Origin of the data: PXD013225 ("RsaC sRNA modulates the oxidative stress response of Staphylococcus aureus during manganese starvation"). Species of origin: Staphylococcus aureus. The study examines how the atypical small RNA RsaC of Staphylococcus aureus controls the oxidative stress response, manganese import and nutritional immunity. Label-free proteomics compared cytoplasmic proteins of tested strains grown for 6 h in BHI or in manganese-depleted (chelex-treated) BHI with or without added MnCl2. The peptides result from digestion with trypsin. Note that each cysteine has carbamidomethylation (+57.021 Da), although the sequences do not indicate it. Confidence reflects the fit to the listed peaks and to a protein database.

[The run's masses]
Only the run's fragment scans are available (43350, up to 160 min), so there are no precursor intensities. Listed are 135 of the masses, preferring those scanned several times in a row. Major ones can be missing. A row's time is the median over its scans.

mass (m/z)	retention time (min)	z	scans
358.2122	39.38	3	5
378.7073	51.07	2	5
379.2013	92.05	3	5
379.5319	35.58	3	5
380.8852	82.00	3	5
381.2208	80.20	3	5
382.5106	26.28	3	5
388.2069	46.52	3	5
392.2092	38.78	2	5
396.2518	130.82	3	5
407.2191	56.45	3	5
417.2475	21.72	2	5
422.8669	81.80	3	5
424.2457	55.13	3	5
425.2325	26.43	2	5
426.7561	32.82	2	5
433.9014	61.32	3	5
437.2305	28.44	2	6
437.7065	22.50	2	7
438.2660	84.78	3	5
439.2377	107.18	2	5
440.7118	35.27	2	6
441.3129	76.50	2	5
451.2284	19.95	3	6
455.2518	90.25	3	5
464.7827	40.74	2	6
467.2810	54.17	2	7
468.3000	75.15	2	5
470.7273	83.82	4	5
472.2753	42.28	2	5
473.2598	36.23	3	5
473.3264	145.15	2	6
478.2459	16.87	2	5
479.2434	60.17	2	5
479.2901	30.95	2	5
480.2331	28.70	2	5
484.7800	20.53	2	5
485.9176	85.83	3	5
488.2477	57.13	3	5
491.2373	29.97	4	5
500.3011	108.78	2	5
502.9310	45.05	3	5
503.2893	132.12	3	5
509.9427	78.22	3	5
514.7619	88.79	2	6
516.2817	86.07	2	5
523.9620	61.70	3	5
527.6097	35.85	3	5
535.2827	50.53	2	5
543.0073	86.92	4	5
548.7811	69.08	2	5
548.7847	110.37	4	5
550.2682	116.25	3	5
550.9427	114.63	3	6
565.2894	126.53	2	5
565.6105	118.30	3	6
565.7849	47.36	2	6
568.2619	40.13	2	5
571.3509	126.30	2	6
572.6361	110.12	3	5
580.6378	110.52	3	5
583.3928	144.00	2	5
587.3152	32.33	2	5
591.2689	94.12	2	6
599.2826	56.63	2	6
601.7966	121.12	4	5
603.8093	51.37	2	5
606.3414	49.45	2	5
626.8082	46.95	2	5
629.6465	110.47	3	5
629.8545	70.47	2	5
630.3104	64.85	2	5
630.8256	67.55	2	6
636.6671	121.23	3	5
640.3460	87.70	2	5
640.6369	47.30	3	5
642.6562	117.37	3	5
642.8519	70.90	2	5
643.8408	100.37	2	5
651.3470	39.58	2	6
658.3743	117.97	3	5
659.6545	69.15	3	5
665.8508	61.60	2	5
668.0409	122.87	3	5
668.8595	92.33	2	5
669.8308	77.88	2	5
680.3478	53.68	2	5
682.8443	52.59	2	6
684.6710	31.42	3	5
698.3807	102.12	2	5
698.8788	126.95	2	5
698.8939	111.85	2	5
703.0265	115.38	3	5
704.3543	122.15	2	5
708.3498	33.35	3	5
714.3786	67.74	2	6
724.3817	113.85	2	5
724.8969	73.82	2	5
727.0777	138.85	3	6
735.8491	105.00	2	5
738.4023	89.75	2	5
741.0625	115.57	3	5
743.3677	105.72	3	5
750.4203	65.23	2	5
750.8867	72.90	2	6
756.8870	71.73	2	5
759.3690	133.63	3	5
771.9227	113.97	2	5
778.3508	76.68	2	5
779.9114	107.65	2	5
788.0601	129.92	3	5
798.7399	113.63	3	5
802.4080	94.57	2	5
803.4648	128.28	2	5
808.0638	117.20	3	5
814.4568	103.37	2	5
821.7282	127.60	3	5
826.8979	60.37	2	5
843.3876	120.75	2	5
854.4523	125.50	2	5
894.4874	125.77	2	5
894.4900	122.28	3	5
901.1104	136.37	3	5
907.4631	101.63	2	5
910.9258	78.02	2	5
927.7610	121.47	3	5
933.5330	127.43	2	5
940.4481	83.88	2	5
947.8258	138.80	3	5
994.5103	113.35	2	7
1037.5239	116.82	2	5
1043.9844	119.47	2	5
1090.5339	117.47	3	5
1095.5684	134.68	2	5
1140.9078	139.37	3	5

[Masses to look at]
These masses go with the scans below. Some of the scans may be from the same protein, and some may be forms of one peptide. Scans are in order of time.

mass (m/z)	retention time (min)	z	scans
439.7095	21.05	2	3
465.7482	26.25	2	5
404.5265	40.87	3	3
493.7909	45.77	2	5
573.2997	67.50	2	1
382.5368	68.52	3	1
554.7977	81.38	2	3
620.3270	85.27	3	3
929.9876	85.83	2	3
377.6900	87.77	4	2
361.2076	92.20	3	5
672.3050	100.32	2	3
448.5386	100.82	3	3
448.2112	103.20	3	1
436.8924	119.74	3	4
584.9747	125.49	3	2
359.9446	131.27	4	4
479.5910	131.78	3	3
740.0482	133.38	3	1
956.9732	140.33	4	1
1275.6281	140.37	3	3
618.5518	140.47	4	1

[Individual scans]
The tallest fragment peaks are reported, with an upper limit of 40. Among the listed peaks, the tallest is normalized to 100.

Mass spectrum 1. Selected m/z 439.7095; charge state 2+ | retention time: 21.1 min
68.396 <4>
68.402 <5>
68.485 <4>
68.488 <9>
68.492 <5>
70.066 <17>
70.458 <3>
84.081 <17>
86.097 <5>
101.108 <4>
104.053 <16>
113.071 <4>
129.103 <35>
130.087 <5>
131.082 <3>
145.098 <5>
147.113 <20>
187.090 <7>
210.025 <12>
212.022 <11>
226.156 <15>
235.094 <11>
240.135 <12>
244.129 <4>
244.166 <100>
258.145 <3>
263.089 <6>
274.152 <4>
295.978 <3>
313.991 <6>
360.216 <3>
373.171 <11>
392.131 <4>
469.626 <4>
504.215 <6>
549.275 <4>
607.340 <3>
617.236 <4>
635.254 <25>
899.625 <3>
Sequence: MMEKDPK
Estimated probability: 90%
Assigned peaks: 70.066 Imm-P, 84.081 Imm-K-NH3, 101.108 Imm-K, 104.053 Imm-M, 129.103 y1-H2O, 130.087 y1-NH3, 147.113 y1, 226.156 y2-H2O, 235.094 a2, 240.135 internal-EK-H2O, 244.129 internal-KD, 244.166 y2, 258.145 internal-EK, 263.089 b2, 373.171 internal-EKD, 392.131 b3, 504.215 internal-MEKD, 635.254 b5

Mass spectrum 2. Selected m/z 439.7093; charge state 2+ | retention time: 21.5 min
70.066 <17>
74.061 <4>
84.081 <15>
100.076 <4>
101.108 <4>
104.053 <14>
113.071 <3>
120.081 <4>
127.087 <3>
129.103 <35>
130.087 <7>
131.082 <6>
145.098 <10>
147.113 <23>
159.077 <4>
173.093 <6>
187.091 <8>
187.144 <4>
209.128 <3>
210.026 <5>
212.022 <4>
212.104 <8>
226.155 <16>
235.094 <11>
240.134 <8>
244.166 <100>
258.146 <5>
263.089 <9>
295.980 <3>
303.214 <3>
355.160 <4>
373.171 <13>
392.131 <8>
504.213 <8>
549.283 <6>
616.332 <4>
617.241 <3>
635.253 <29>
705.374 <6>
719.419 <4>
The same precursor as scan 1 and at about the same time. Shared peaks include that scan's b2, b3, b5, y1 and y2.
Sequence: MMEKDPK
Estimated probability: 98%
Assigned peaks: 70.066 Imm-P, 84.081 Imm-K-NH3, 101.108 Imm-K, 104.053 Imm-M, 129.103 y1-H2O, 130.087 y1-NH3, 147.113 y1, 226.155 y2-H2O, 235.094 a2, 240.134 internal-EK-H2O, 244.166 y2, 258.146 internal-EK, 263.089 b2, 355.160 internal-EKD-H2O, 373.171 internal-EKD, 392.131 b3, 504.213 internal-MEKD, 616.332 y5, 617.241 b5-H2O, 635.253 b5

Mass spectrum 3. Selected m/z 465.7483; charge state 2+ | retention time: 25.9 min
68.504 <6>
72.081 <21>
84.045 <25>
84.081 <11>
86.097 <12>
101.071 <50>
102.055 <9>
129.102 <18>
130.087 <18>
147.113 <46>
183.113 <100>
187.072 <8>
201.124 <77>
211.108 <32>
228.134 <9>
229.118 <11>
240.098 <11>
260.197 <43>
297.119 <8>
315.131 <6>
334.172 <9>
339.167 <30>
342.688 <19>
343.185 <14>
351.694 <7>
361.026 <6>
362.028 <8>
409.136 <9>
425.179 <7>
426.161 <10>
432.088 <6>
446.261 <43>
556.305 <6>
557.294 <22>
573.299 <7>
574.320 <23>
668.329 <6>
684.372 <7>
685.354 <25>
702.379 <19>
Sequence: EVQQGEIK
Estimated probability: 99%
Assigned peaks: 72.081 Imm-V, 84.045 Imm-E-H2O, 84.081 Imm-K-NH3, 86.097 Imm-L/I, 101.071 Imm-Q, 102.055 a1, 129.102 y1-H2O, 130.087 y1-NH3, 147.113 y1, 187.072 internal-GE, 201.124 a2, 211.108 b2-H2O, 228.134 internal-VQ, 229.118 b2, 260.197 y2, 297.119 internal-QGE-H2O, 315.131 internal-QGE, 339.167 b3-H2O, 342.688 y6-H2O++, 351.694 y6++, 446.261 y4, 556.305 y5-H2O, 557.294 y5-NH3, 574.320 y5, 684.372 y6-H2O, 685.354 y6-NH3, 702.379 y6

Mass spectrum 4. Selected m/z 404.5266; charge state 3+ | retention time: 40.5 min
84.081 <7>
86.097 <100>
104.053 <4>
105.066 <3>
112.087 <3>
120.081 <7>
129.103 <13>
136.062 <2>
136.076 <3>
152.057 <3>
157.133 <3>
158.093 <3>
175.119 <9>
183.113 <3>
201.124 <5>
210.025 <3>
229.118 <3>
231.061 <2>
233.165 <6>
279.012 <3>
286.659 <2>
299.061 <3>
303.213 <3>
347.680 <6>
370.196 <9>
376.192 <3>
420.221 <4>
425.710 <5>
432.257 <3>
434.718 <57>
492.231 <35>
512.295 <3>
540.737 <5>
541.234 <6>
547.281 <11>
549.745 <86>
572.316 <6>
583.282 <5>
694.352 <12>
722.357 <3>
Sequence: IDDERYSTGR
Estimated probability: 99%
Assigned peaks: 86.097 Imm-L/I, 112.087 Imm-R-NH3, 136.076 Imm-Y, 158.093 y1-NH3, 175.119 y1, 201.124 a2, 229.118 b2, 231.061 internal-DD, 370.196 y6++, 420.221 y4, 425.710 y7-H2O++, 434.718 y7++, 492.231 y8++, 540.737 y9-H2O++, 541.234 y9-NH3++, 549.745 y9++, 583.282 y5, 722.357 y6-NH3

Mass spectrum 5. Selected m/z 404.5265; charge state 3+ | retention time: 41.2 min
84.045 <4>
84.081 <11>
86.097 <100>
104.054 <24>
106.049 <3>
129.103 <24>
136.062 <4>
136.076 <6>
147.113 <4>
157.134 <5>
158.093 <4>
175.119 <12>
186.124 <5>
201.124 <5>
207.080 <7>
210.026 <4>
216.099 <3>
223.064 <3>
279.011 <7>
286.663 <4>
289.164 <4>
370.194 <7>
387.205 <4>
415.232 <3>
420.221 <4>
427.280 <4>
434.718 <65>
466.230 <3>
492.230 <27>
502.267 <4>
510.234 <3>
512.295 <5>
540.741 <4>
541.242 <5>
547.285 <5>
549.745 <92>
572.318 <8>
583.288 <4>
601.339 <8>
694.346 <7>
The same precursor as scan 4. Recurring here: that scan's y1, y4, y5, y6++, y7++, y8++ and y9++.
Sequence: IDDERYSTGR
Estimated probability: 99%
Assigned peaks: 84.045 Imm-E-H2O, 86.097 Imm-L/I, 136.076 Imm-Y, 158.093 y1-NH3, 175.119 y1, 201.124 a2, 370.194 y6++, 420.221 y4, 434.718 y7++, 492.230 y8++, 540.741 y9-H2O++, 549.745 y9++, 583.288 y5

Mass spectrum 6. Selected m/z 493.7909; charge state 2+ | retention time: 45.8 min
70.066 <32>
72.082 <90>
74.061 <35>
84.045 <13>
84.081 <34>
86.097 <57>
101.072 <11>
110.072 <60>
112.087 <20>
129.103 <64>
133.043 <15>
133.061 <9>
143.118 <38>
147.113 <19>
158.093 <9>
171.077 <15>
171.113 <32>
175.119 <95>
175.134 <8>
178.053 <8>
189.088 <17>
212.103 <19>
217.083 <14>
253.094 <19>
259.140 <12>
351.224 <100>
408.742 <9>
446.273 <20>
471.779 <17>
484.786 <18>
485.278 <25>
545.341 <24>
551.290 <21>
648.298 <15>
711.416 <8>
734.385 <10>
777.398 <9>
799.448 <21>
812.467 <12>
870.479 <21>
Sequence: VADRVGITR
Estimated probability: 99%
Assigned peaks: 72.082 Imm-V, 74.061 Imm-T, 86.097 Imm-L/I, 112.087 Imm-R-NH3, 143.118 a2, 158.093 y1-NH3, 171.113 b2, 175.119 y1, 259.140 y2-NH3, 351.224 y6++, 408.742 y7++, 446.273 y4, 484.786 precursor-H2O++, 485.278 precursor-NH3++, 545.341 y5, 711.416 b7, 799.448 y7-NH3, 812.467 b8, 870.479 y8-NH3

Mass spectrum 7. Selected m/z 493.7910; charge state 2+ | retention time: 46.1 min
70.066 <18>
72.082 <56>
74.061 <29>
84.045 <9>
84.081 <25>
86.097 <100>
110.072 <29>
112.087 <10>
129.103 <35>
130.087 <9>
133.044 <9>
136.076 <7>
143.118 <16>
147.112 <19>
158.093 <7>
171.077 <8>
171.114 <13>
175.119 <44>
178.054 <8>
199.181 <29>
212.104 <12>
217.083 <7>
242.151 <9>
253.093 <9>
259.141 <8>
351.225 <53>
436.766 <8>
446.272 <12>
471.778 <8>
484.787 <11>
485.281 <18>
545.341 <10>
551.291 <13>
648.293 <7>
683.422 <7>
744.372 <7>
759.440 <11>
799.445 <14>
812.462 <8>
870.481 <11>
The same precursor as scan 6 and at about the same time. Shared peaks include that scan's b2, b8, y1, y4, y5 and y6++.
Sequence: VADRVGITR
Estimated probability: 99%
Assigned peaks: 72.082 Imm-V, 74.061 Imm-T, 86.097 Imm-L/I, 112.087 Imm-R-NH3, 143.118 a2, 158.093 y1-NH3, 171.114 b2, 175.119 y1, 259.141 y2-NH3, 351.225 y6++, 446.272 y4, 484.787 precursor-H2O++, 485.281 precursor-NH3++, 545.341 y5, 799.445 y7-NH3, 812.462 b8, 870.481 y8-NH3

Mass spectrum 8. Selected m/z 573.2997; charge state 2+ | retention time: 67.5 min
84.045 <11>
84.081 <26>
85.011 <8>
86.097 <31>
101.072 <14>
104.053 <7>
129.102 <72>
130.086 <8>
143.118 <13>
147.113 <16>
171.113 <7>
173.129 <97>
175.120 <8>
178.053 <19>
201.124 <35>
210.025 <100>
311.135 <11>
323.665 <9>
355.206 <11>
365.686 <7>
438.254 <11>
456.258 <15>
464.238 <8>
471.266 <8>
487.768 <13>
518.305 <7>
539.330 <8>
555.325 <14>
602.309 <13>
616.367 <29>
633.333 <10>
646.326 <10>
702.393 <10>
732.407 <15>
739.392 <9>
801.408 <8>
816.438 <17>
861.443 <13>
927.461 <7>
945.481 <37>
Sequence: TVENFVTHAK
Estimated probability: 99%
Assigned peaks: 84.045 Imm-E-H2O, 84.081 Imm-K-NH3, 129.102 y1-H2O, 130.086 y1-NH3, 147.113 y1, 173.129 a2, 201.124 b2, 355.206 y3, 456.258 y4, 464.238 y8-H2O++, 555.325 y5, 702.393 y6, 816.438 y7, 927.461 y8-H2O, 945.481 y8

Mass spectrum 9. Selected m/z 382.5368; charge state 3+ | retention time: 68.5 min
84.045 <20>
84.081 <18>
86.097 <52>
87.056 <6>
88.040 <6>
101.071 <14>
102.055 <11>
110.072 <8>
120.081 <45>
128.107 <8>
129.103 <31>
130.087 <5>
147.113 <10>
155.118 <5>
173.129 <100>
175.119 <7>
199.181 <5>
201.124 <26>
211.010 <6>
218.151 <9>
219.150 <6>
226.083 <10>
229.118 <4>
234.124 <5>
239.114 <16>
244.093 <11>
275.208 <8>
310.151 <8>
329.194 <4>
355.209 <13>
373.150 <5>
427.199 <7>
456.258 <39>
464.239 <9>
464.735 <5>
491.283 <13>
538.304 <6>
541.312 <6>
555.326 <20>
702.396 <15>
Same neutral mass as scan 8, at another charge. Shared peaks include that scan's b2, y1, y3, y4, y5 and y6.
Sequence: TVENFVTHAK
Estimated probability: 99%
Assigned peaks: 84.045 Imm-E-H2O, 84.081 Imm-K-NH3, 87.056 Imm-N, 102.055 Imm-E, 110.072 Imm-H, 120.081 Imm-F, 129.103 y1-H2O, 130.087 y1-NH3, 147.113 y1, 173.129 a2, 201.124 b2, 218.151 y2, 226.083 internal-EN-H2O, 229.118 internal-VE, 239.114 internal-TH, 244.093 internal-EN, 310.151 internal-THA, 355.209 y3, 456.258 y4, 464.239 y8-H2O++, 464.735 b8++, 538.304 y5-NH3, 555.326 y5, 702.396 y6

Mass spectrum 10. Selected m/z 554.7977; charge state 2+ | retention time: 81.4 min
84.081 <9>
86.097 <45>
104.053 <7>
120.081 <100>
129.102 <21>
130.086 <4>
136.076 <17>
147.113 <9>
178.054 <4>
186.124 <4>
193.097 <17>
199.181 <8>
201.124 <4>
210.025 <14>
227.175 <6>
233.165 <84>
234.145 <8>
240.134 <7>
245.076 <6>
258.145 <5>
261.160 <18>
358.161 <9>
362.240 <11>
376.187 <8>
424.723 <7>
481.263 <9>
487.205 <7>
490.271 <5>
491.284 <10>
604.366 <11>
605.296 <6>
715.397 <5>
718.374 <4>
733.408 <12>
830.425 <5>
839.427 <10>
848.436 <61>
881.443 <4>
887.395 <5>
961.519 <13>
Sequence: FLDELEKSK
Estimated probability: 99%
Assigned peaks: 84.081 Imm-K-NH3, 86.097 Imm-L/I, 120.081 Imm-F, 129.102 y1-H2O, 130.086 y1-NH3, 147.113 y1, 233.165 a2, 234.145 y2, 240.134 internal-EK-H2O, 245.076 internal-DE, 258.145 internal-EK, 261.160 b2, 358.161 internal-LDE, 362.240 y3, 376.187 b3, 424.723 y7++, 481.263 y8++, 487.205 internal-DELE, 491.284 y4, 604.366 y5, 715.397 y6-H2O, 733.408 y6, 830.425 y7-H2O, 848.436 y7, 961.519 y8

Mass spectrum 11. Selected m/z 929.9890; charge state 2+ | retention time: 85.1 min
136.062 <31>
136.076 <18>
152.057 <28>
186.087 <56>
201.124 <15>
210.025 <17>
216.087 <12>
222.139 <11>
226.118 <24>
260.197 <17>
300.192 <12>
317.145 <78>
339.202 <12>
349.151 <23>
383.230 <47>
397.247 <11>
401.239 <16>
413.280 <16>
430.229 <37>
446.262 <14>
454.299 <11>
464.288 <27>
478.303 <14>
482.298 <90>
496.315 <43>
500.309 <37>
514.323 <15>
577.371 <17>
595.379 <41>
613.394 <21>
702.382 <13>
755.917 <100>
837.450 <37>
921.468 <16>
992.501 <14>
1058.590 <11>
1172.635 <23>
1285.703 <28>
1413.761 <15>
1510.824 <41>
Against scan 3, this peptide measures about 928.48 Da heavier. The peaks in common include scan 3's y2, y4 and y6.
Sequence: ANYPQLNKEVQQGEIK
Estimated probability: 99%
Assigned peaks: 136.076 Imm-Y, 186.087 b2, 260.197 y2, 339.202 internal-PQL, 349.151 b3, 446.262 y4, 702.382 y6, 755.917 y13++, 837.450 y14++, 921.468 precursor-NH3++, 1058.590 y9, 1172.635 y10, 1285.703 y11, 1413.761 y12, 1510.824 y13

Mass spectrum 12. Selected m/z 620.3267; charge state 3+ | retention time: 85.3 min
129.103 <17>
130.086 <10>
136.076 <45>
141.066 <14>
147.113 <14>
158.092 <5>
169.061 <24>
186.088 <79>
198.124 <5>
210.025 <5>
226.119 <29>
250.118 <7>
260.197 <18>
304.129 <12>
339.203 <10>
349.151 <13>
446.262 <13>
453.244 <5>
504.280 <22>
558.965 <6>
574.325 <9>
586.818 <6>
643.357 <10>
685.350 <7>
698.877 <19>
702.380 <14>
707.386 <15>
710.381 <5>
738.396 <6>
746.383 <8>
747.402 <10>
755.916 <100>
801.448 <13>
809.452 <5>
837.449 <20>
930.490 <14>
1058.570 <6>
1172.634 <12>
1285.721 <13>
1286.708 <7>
Same neutral mass as scan 11, in a different charge state and at about the same time. The peaks in common include that scan's b3, y2, y4, y6, y10, y11, y13++ and y14++.
Sequence: ANYPQLNKEVQQGEIK
Estimated probability: 99%
Assigned peaks: 129.103 y1-H2O, 130.086 y1-NH3, 136.076 Imm-Y, 147.113 y1, 158.092 a2, 169.061 b2-NH3, 186.088 b2, 198.124 internal-PQ-CO, 226.119 internal-PQ, 260.197 y2, 339.203 internal-PQL, 349.151 b3, 446.262 y4, 453.244 internal-PQLN, 504.280 y13+++, 574.325 y5, 586.818 y10++, 643.357 y11++, 685.350 y6-NH3, 698.877 y12-NH3++, 702.380 y6, 707.386 y12++, 710.381 internal-PQLNKE, 747.402 y13-NH3++, 755.916 y13++, 801.448 y7, 837.449 y14++, 930.490 y8, 1172.634 y10, 1285.721 y11

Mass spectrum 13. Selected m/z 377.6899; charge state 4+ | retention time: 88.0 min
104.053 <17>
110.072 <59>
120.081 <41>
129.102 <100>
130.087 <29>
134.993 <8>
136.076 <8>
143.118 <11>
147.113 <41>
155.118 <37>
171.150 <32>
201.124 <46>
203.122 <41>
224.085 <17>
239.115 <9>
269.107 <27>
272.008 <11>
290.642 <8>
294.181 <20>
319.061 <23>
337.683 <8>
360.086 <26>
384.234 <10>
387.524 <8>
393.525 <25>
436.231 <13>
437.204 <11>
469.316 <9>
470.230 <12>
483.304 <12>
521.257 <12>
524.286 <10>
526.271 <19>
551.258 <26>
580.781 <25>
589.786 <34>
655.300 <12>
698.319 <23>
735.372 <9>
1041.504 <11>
Sequence: VVMHTNKGDMTFK
Estimated probability: 99%
Assigned peaks: 104.053 Imm-M, 110.072 Imm-H, 120.081 Imm-F, 129.102 y1-H2O, 130.087 y1-NH3, 147.113 y1, 171.150 a2, 239.115 internal-HT, 269.107 internal-MH, 294.181 y2, 393.525 y10+++, 437.204 y11+++, 470.230 y12+++, 521.257 y9++, 526.271 y4, 580.781 y10-H2O++, 589.786 y10++, 655.300 y11++, 698.319 y6, 1041.504 y9

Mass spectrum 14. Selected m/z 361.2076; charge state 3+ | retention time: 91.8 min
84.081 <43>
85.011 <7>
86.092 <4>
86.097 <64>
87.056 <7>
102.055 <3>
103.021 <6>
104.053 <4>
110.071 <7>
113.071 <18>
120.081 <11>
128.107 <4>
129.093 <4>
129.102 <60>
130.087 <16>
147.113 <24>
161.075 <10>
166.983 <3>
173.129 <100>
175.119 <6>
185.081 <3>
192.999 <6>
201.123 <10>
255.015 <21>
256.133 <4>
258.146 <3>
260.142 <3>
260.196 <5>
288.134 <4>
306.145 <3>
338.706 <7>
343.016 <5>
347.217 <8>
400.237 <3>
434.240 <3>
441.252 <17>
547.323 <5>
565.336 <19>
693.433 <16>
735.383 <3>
Sequence: SLGMKGTFIK
Estimated probability: 99%
Assigned peaks: 84.081 Imm-K-NH3, 86.097 Imm-L/I, 104.053 Imm-M, 120.081 Imm-F, 129.102 y1-H2O, 130.087 y1-NH3, 147.113 y1, 173.129 a2, 201.123 b2, 258.146 b3, 260.142 internal-MK, 260.196 y2, 288.134 internal-GTF-H2O, 306.145 internal-GTF, 338.706 y6-NH3++, 347.217 y6++, 434.240 internal-KGTF, 441.252 y8++, 547.323 y5-H2O, 565.336 y5, 693.433 y6

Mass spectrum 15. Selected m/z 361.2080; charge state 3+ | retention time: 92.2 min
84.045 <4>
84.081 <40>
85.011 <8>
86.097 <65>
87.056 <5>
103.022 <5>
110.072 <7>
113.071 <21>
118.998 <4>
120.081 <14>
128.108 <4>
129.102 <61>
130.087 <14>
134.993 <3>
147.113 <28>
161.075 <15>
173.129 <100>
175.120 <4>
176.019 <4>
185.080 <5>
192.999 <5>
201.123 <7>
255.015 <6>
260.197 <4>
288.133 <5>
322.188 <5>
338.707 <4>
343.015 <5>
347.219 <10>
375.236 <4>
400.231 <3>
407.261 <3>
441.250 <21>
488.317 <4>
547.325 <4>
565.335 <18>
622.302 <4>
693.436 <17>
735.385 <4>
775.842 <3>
The same precursor as scan 14 and at about the same time. Shared peaks include scan 14's b2, y1, y2, y5, y6, y6++ and y8++.
Sequence: SLGMKGTFIK
Estimated probability: 99%
Assigned peaks: 84.081 Imm-K-NH3, 86.097 Imm-L/I, 120.081 Imm-F, 129.102 y1-H2O, 130.087 y1-NH3, 147.113 y1, 173.129 a2, 201.123 b2, 260.197 y2, 338.707 y6-NH3++, 347.219 y6++, 407.261 y3, 441.250 y8++, 547.325 y5-H2O, 565.335 y5, 693.436 y6

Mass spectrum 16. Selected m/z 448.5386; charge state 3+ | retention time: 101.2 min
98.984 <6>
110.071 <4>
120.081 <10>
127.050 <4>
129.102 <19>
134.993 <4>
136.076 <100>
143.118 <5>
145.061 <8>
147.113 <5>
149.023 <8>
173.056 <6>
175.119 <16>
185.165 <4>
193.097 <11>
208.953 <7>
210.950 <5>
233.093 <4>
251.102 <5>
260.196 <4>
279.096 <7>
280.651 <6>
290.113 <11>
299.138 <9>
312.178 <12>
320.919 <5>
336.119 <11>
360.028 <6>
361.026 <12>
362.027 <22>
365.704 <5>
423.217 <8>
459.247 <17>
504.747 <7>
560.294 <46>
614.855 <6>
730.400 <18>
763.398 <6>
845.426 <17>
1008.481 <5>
Sequence: N(+0.98)GYYDGITFHR
Estimated probability: 98%
Assigned peaks: 110.071 Imm-H, 120.081 Imm-F, 136.076 Imm-Y, 145.061 a2, 173.056 b2, 175.119 y1, 251.102 internal-YD-CO, 279.096 internal-YD, 280.651 y4++, 312.178 y2, 336.119 b3, 365.704 y6++, 423.217 y7++, 459.247 y3, 504.747 y8++, 560.294 y4, 730.400 y6, 845.426 y7, 1008.481 y8

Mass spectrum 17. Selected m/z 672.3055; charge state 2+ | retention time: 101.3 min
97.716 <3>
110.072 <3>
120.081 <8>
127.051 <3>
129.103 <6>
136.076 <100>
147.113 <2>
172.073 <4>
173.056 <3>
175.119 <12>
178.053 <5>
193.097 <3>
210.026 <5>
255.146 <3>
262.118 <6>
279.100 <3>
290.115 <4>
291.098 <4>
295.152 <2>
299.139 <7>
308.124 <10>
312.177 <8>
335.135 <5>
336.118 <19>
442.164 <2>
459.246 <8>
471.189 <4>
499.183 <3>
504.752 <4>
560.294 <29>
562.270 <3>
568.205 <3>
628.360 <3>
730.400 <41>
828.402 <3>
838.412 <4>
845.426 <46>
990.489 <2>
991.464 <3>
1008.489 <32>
The same neutral mass as scan 16, in a different charge state and at about the same time. Shared peaks include scan 16's y1, y2, y3, y4, y6, y7, y8 and y8++.
Sequence: N(+0.98)GYYDGITFHR
Estimated probability: 95%
Assigned peaks: 110.072 Imm-H, 120.081 Imm-F, 136.076 Imm-Y, 173.056 b2, 175.119 y1, 279.100 internal-YD, 295.152 y2-NH3, 308.124 a3, 312.177 y2, 336.118 b3, 442.164 internal-YYD, 459.246 y3, 471.189 a4, 499.183 b4, 504.752 y8++, 560.294 y4, 730.400 y6, 828.402 y7-NH3, 845.426 y7, 991.464 y8-NH3, 1008.489 y8

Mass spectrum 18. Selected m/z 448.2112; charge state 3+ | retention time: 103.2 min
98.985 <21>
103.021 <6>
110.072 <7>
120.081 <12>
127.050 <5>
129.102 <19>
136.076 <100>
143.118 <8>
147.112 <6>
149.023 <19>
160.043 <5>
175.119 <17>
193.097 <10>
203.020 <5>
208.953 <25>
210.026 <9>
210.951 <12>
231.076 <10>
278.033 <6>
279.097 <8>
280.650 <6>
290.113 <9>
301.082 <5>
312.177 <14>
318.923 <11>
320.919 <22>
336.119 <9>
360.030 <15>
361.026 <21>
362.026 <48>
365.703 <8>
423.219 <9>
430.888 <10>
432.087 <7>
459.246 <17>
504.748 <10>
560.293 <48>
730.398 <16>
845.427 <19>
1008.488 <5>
Relative to scan 16, this peptide measures about 0.98 Da lighter. Shared peaks include scan 16's y4, y4++, y6, y6++, y7, y7++, y8 and y8++.
Sequence: NGYYDGITFHR
Estimated probability: 99%
Assigned peaks: 110.072 Imm-H, 120.081 Imm-F, 136.076 Imm-Y, 175.119 y1, 279.097 internal-YD, 280.650 y4++, 312.177 y2, 336.119 internal-YDG, 365.703 y6++, 423.219 y7++, 459.246 y3, 504.748 y8++, 560.293 y4, 730.398 y6, 845.427 y7, 1008.488 y8

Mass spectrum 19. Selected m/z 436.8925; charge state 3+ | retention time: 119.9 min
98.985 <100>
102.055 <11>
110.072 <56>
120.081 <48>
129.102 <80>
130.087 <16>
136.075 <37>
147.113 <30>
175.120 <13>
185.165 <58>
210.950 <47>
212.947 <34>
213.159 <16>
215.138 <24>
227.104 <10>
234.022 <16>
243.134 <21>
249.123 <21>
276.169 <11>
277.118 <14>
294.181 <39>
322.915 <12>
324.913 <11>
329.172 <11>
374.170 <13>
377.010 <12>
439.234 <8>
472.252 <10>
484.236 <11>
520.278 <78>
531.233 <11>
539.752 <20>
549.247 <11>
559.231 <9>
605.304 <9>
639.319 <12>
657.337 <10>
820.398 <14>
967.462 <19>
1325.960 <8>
Sequence: VLEFYHPEFK
Estimated probability: 99%
Assigned peaks: 102.055 Imm-E, 110.072 Imm-H, 120.081 Imm-F, 129.102 y1-H2O, 130.087 y1-NH3, 136.075 Imm-Y, 147.113 y1, 185.165 a2, 213.159 b2, 215.138 internal-LE-CO, 227.104 internal-PE, 243.134 internal-LE, 249.123 internal-EF-CO, 276.169 y2-H2O, 277.118 internal-EF, 294.181 y2, 329.172 y5++, 374.170 internal-PEF, 484.236 y7++, 520.278 y4, 539.752 y8-H2O++, 605.304 y9++, 639.319 y5-H2O, 657.337 y5, 820.398 y6, 967.462 y7

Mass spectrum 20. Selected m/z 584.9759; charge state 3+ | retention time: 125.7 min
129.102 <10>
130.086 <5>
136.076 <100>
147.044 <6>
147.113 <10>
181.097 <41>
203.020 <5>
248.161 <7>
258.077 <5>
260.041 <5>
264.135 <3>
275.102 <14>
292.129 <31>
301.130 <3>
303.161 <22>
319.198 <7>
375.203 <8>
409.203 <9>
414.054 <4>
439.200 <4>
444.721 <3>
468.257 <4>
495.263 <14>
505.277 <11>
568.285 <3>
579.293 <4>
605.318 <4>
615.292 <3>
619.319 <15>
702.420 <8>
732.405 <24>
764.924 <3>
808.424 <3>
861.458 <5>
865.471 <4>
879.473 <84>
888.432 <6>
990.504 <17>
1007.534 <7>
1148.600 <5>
Sequence: HVRPDPDAYGSQLGLK
Estimated probability: 90%
Assigned peaks: 129.102 y1-H2O, 130.086 y1-NH3, 136.076 Imm-Y, 147.113 y1, 292.129 internal-AYG, 303.161 b5++, 409.203 b7++, 444.721 b8++, 468.257 internal-VRPD, 579.293 precursor-NH3+++, 605.318 b5, 702.420 y7, 808.424 y15++, 865.471 y8, 888.432 b8, 1148.600 y11

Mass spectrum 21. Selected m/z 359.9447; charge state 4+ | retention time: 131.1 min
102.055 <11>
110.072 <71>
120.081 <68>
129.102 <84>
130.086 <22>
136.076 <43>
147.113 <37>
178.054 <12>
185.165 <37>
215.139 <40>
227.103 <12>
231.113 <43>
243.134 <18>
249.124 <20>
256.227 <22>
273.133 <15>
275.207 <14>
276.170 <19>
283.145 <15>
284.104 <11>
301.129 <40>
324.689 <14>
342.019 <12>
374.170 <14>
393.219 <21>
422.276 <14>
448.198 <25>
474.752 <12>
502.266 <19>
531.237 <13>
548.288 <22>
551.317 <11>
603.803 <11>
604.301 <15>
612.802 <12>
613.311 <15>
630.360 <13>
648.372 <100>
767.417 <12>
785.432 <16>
Compared with scan 19, this peptide measures about 128.09 Da heavier. Recurring here: that scan's y1. Shifted by that mass, divided by the ion's charge: that scan's y2 to 422.276 (y3 here), y4 to 648.372 (y5 here), y5 to 785.432 (y6 here), y5++ to 393.219 (y6++ here), y7++ to 548.288 (y8++ here).
Sequence: VLEFYHPEFKK
Estimated probability: 99%
Assigned peaks: 102.055 Imm-E, 110.072 Imm-H, 120.081 Imm-F, 129.102 y1-H2O, 130.086 y1-NH3, 136.076 Imm-Y, 147.113 y1, 185.165 a2, 215.139 internal-LE-CO, 227.103 internal-PE, 243.134 internal-LE, 273.133 internal-YH-CO, 275.207 y2, 276.170 internal-FK, 301.129 internal-YH, 324.689 y5++, 374.170 internal-PEF, 393.219 y6++, 422.276 y3, 448.198 internal-FYH, 474.752 y7++, 502.266 internal-PEFK, 548.288 y8++, 551.317 y4, 603.803 y9-H2O++, 604.301 y9-NH3++, 612.802 y9++, 630.360 y5-H2O, 648.372 y5, 767.417 y6-H2O, 785.432 y6

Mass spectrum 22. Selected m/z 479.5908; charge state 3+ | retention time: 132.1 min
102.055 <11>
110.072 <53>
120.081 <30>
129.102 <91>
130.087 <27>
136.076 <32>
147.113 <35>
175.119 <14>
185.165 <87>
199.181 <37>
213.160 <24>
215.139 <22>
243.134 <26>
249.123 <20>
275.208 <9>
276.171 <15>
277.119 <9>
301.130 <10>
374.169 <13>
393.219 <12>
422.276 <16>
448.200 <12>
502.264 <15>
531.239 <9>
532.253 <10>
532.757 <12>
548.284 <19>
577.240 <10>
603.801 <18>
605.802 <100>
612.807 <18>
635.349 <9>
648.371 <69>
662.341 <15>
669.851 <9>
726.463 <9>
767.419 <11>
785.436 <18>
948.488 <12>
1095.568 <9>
The same neutral mass as scan 21, in a different charge state. The peaks in common include that scan's y1, y2, y3, y5, y6, y6++, y8++ and y9++.
Sequence: VLEFYHPEFKK
Estimated probability: 99%
Assigned peaks: 102.055 Imm-E, 110.072 Imm-H, 120.081 Imm-F, 129.102 y1-H2O, 130.087 y1-NH3, 136.076 Imm-Y, 147.113 y1, 185.165 a2, 213.160 b2, 215.139 internal-LE-CO, 243.134 internal-LE, 249.123 internal-EF-CO, 275.208 y2, 276.171 internal-FK, 277.119 internal-EF, 301.130 internal-YH, 374.169 internal-PEF, 393.219 y6++, 422.276 y3, 448.200 internal-FYH, 502.264 internal-PEFK, 548.284 y8++, 577.240 internal-EFYH, 603.801 y9-H2O++, 612.807 y9++, 648.371 y5, 767.419 y6-H2O, 785.436 y6, 948.488 y7, 1095.568 y8

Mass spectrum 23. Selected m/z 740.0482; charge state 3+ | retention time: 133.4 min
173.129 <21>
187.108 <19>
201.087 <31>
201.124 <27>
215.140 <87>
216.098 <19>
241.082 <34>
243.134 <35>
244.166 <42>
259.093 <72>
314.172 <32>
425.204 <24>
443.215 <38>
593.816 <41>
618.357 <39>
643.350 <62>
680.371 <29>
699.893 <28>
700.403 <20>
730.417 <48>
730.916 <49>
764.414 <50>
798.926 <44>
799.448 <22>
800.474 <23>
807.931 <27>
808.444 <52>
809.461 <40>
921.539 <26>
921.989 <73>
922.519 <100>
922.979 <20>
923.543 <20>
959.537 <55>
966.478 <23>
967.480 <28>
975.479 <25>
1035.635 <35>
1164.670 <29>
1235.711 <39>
Sequence: VGPQDKPLHDVVIESIDVEE
Estimated probability: 90%
Assigned peaks: 259.093 y2-H2O, 314.172 internal-DVV, 593.816 b11++, 643.350 b12++, 699.893 b13++, 764.414 b14++, 798.926 b15-H2O++, 807.931 b15++, 921.989 b17++

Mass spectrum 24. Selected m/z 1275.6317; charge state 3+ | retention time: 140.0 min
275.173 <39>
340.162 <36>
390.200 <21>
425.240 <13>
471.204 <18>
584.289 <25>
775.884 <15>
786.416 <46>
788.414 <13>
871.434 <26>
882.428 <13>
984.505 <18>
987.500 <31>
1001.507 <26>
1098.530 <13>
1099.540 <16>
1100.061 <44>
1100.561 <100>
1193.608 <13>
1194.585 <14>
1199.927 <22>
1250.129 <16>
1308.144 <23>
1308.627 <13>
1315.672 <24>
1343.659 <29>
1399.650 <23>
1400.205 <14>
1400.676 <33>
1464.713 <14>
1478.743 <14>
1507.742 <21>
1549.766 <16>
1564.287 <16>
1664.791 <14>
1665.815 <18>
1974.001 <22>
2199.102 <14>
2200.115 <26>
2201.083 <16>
Sequence: EVPQNMLSQLADGGWPQPIVDAYGEKGGTPWLDQK
Estimated probability: 90%
Assigned peaks: 275.173 y2, 340.162 internal-PQN, 390.200 y3, 425.240 internal-PIVD, 471.204 internal-PQNM, 584.289 internal-PQNML, 786.416 y6, 882.428 y16++, 987.500 y18++, 1001.507 y9, 1100.061 y20++, 1100.561 y20++ isotope, 1193.608 b11-H2O, 1194.585 b11-NH3, 1250.129 y23++, 1308.627 b12-H2O, 1315.672 y12, 1478.743 y13, 1549.766 y14, 1664.791 y15, 1974.001 y18, 2199.102 y20, 2200.115 y20 isotope

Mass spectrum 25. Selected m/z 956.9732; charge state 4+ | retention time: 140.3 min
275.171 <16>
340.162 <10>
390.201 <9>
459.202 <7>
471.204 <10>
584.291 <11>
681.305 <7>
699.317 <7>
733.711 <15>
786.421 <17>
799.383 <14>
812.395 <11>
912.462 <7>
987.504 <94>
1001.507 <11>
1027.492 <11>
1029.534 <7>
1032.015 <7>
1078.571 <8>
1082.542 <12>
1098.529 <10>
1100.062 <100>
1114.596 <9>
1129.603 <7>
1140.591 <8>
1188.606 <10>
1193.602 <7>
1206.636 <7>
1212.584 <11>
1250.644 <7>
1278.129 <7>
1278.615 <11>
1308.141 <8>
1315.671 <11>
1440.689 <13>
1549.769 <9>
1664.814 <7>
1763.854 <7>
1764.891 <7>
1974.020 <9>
Same neutral mass as scan 24, at another charge and at about the same time. The peaks in common include that scan's y6, y9, y12, y14, y15, y18, y18++ and y20++.
Sequence: EVPQNMLSQLADGGWPQPIVDAYGEKGGTPWLDQK
Estimated probability: 90%
Assigned peaks: 275.171 y2, 340.162 internal-PQN, 390.201 y3, 471.204 internal-PQNM, 584.291 internal-PQNML, 681.305 b6-H2O, 699.317 b6, 733.711 y20+++, 786.421 y6, 812.395 b7, 987.504 y18++, 1001.507 y9, 1027.492 b9, 1100.062 y20++, 1129.603 y10, 1140.591 b10, 1193.602 b11-H2O, 1315.671 y12, 1440.689 b14, 1549.769 y14, 1664.814 y15, 1763.854 y16, 1974.020 y18

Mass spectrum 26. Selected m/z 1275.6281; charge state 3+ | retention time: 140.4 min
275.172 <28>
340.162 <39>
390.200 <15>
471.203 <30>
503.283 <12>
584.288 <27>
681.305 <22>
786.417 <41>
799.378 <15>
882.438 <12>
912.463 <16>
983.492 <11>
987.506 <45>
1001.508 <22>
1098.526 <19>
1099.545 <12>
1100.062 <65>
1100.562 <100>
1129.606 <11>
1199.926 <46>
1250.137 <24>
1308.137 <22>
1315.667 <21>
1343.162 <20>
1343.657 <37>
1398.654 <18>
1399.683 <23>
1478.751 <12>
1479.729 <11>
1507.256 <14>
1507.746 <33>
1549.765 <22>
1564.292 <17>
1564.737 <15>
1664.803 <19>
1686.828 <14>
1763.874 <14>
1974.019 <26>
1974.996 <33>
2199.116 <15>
Same neutral mass as scan 25, at another charge and at about the same time. The peaks in common include that scan's y10, y12, y14, y15, y16, y18, y18++ and y20++.
Sequence: EVPQNMLSQLADGGWPQPIVDAYGEKGGTPWLDQK
Estimated probability: 99%
Assigned peaks: 275.172 y2, 340.162 internal-PQN, 390.200 y3, 471.203 internal-PQNM, 503.283 y4, 584.288 internal-PQNML, 681.305 b6-H2O, 786.417 y6, 882.438 y16++, 983.492 y9-H2O, 987.506 y18++, 1001.508 y9, 1100.062 y20++, 1100.562 y20++ isotope, 1129.606 y10, 1250.137 y23++, 1315.667 y12, 1343.162 y25++, 1343.657 y25++ isotope, 1399.683 y26++, 1478.751 y13, 1507.256 y28++, 1507.746 y28++ isotope, 1549.765 y14, 1664.803 y15, 1763.874 y16, 1974.019 y18, 2199.116 y20

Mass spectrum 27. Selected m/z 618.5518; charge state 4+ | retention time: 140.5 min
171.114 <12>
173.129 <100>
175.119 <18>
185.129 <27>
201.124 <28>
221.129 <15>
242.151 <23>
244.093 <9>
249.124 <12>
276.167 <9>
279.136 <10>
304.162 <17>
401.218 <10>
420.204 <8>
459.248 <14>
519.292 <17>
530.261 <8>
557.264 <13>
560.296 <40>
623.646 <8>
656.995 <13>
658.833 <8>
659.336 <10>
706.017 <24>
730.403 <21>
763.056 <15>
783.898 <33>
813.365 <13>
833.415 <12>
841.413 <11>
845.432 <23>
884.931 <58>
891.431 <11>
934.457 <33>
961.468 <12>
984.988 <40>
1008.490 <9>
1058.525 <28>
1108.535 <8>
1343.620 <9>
Sequence: TVENFVTHAKN(+0.98)GYYDGITFHR via the M+1 peak
Estimated probability: 85%
Other candidates: TVEN(+0.98)FVTHAKNGYYDGITFHR via the M+1 peak (confidence 5%)
Assigned peaks for the first candidate: 173.129 a2, 175.119 y1, 201.124 b2, 459.248 y3, 560.296 y4, 730.403 y6, 845.432 y7, 1008.490 y8, 1343.620 y11

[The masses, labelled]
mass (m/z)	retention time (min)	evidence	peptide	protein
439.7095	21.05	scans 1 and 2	MMEKDPK	Oligoribonuclease (A0A2C9TZ65)
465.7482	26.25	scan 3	EVQQGEIK	SAV0954
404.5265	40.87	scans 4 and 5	IDDERYSTGR	Oligoribonuclease (A0A2C9TZ65)
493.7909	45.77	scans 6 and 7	VADRVGITR	codY
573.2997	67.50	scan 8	TVENFVTHAK	SAV0954
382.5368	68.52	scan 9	TVENFVTHAK	SAV0954
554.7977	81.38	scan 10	FLDELEKSK	codY
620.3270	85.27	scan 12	ANYPQLNKEVQQGEIK	SAV0954
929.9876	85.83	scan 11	ANYPQLNKEVQQGEIK	SAV0954
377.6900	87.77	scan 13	VVMHTNKGDMTFK	SAV0954
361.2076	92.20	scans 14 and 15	SLGMKGTFIK	codY
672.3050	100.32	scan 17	N(+0.98)GYYDGITFHR	SAV0954
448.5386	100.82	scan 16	N(+0.98)GYYDGITFHR	SAV0954
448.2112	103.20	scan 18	NGYYDGITFHR	SAV0954
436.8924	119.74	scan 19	VLEFYHPEFK	SAV1615
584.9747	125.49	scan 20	HVRPDPDAYGSQLGLK	Oligoribonuclease (A0A2C9TZ65)
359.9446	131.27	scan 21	VLEFYHPEFKK	SAV1615
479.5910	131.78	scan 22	VLEFYHPEFKK	SAV1615
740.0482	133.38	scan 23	VGPQDKPLHDVVIESIDVEE	SAV0954
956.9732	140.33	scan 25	EVPQNMLSQLADGGWPQPIVDAYGEKGGTPWLDQK	SAV0954
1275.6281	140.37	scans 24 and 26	EVPQNMLSQLADGGWPQPIVDAYGEKGGTPWLDQK	SAV0954
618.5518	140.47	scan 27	TVENFVTHAKN(+0.98)GYYDGITFHR via the M+1 peak	SAV0954

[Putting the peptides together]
- Scans 1, 2, 4, 5 and 20: 3 peptides of Oligoribonuclease (EP54_00760, A0A2C9TZ65). These scans cover residues 23-38, 90-99 and 192-198 of its 313 residues.
- Scans 3, 8, 9, 11, 12, 13, 16, 17, 18, 23, 24, 25, 26 and 27: 8 peptides of Putative peptidyl-prolyl cis-trans isomerase (SAV0954, Q99VD4). These scans cover residues 2-30, 39-59, 122-156 and 178-197 of its 197 residues.
- Scans 6, 7, 10, 14 and 15: 3 peptides of Global transcriptional regulator CodY (codY, P63843). These scans cover residues 206-214, 234-243 and 249-257 of its 257 residues.
- Scans 19, 21 and 22: 2 peptides of UPF0473 protein SAV1615 (SAV1615, Q99TN4). These scans cover residues 34-44 of its 102 residues.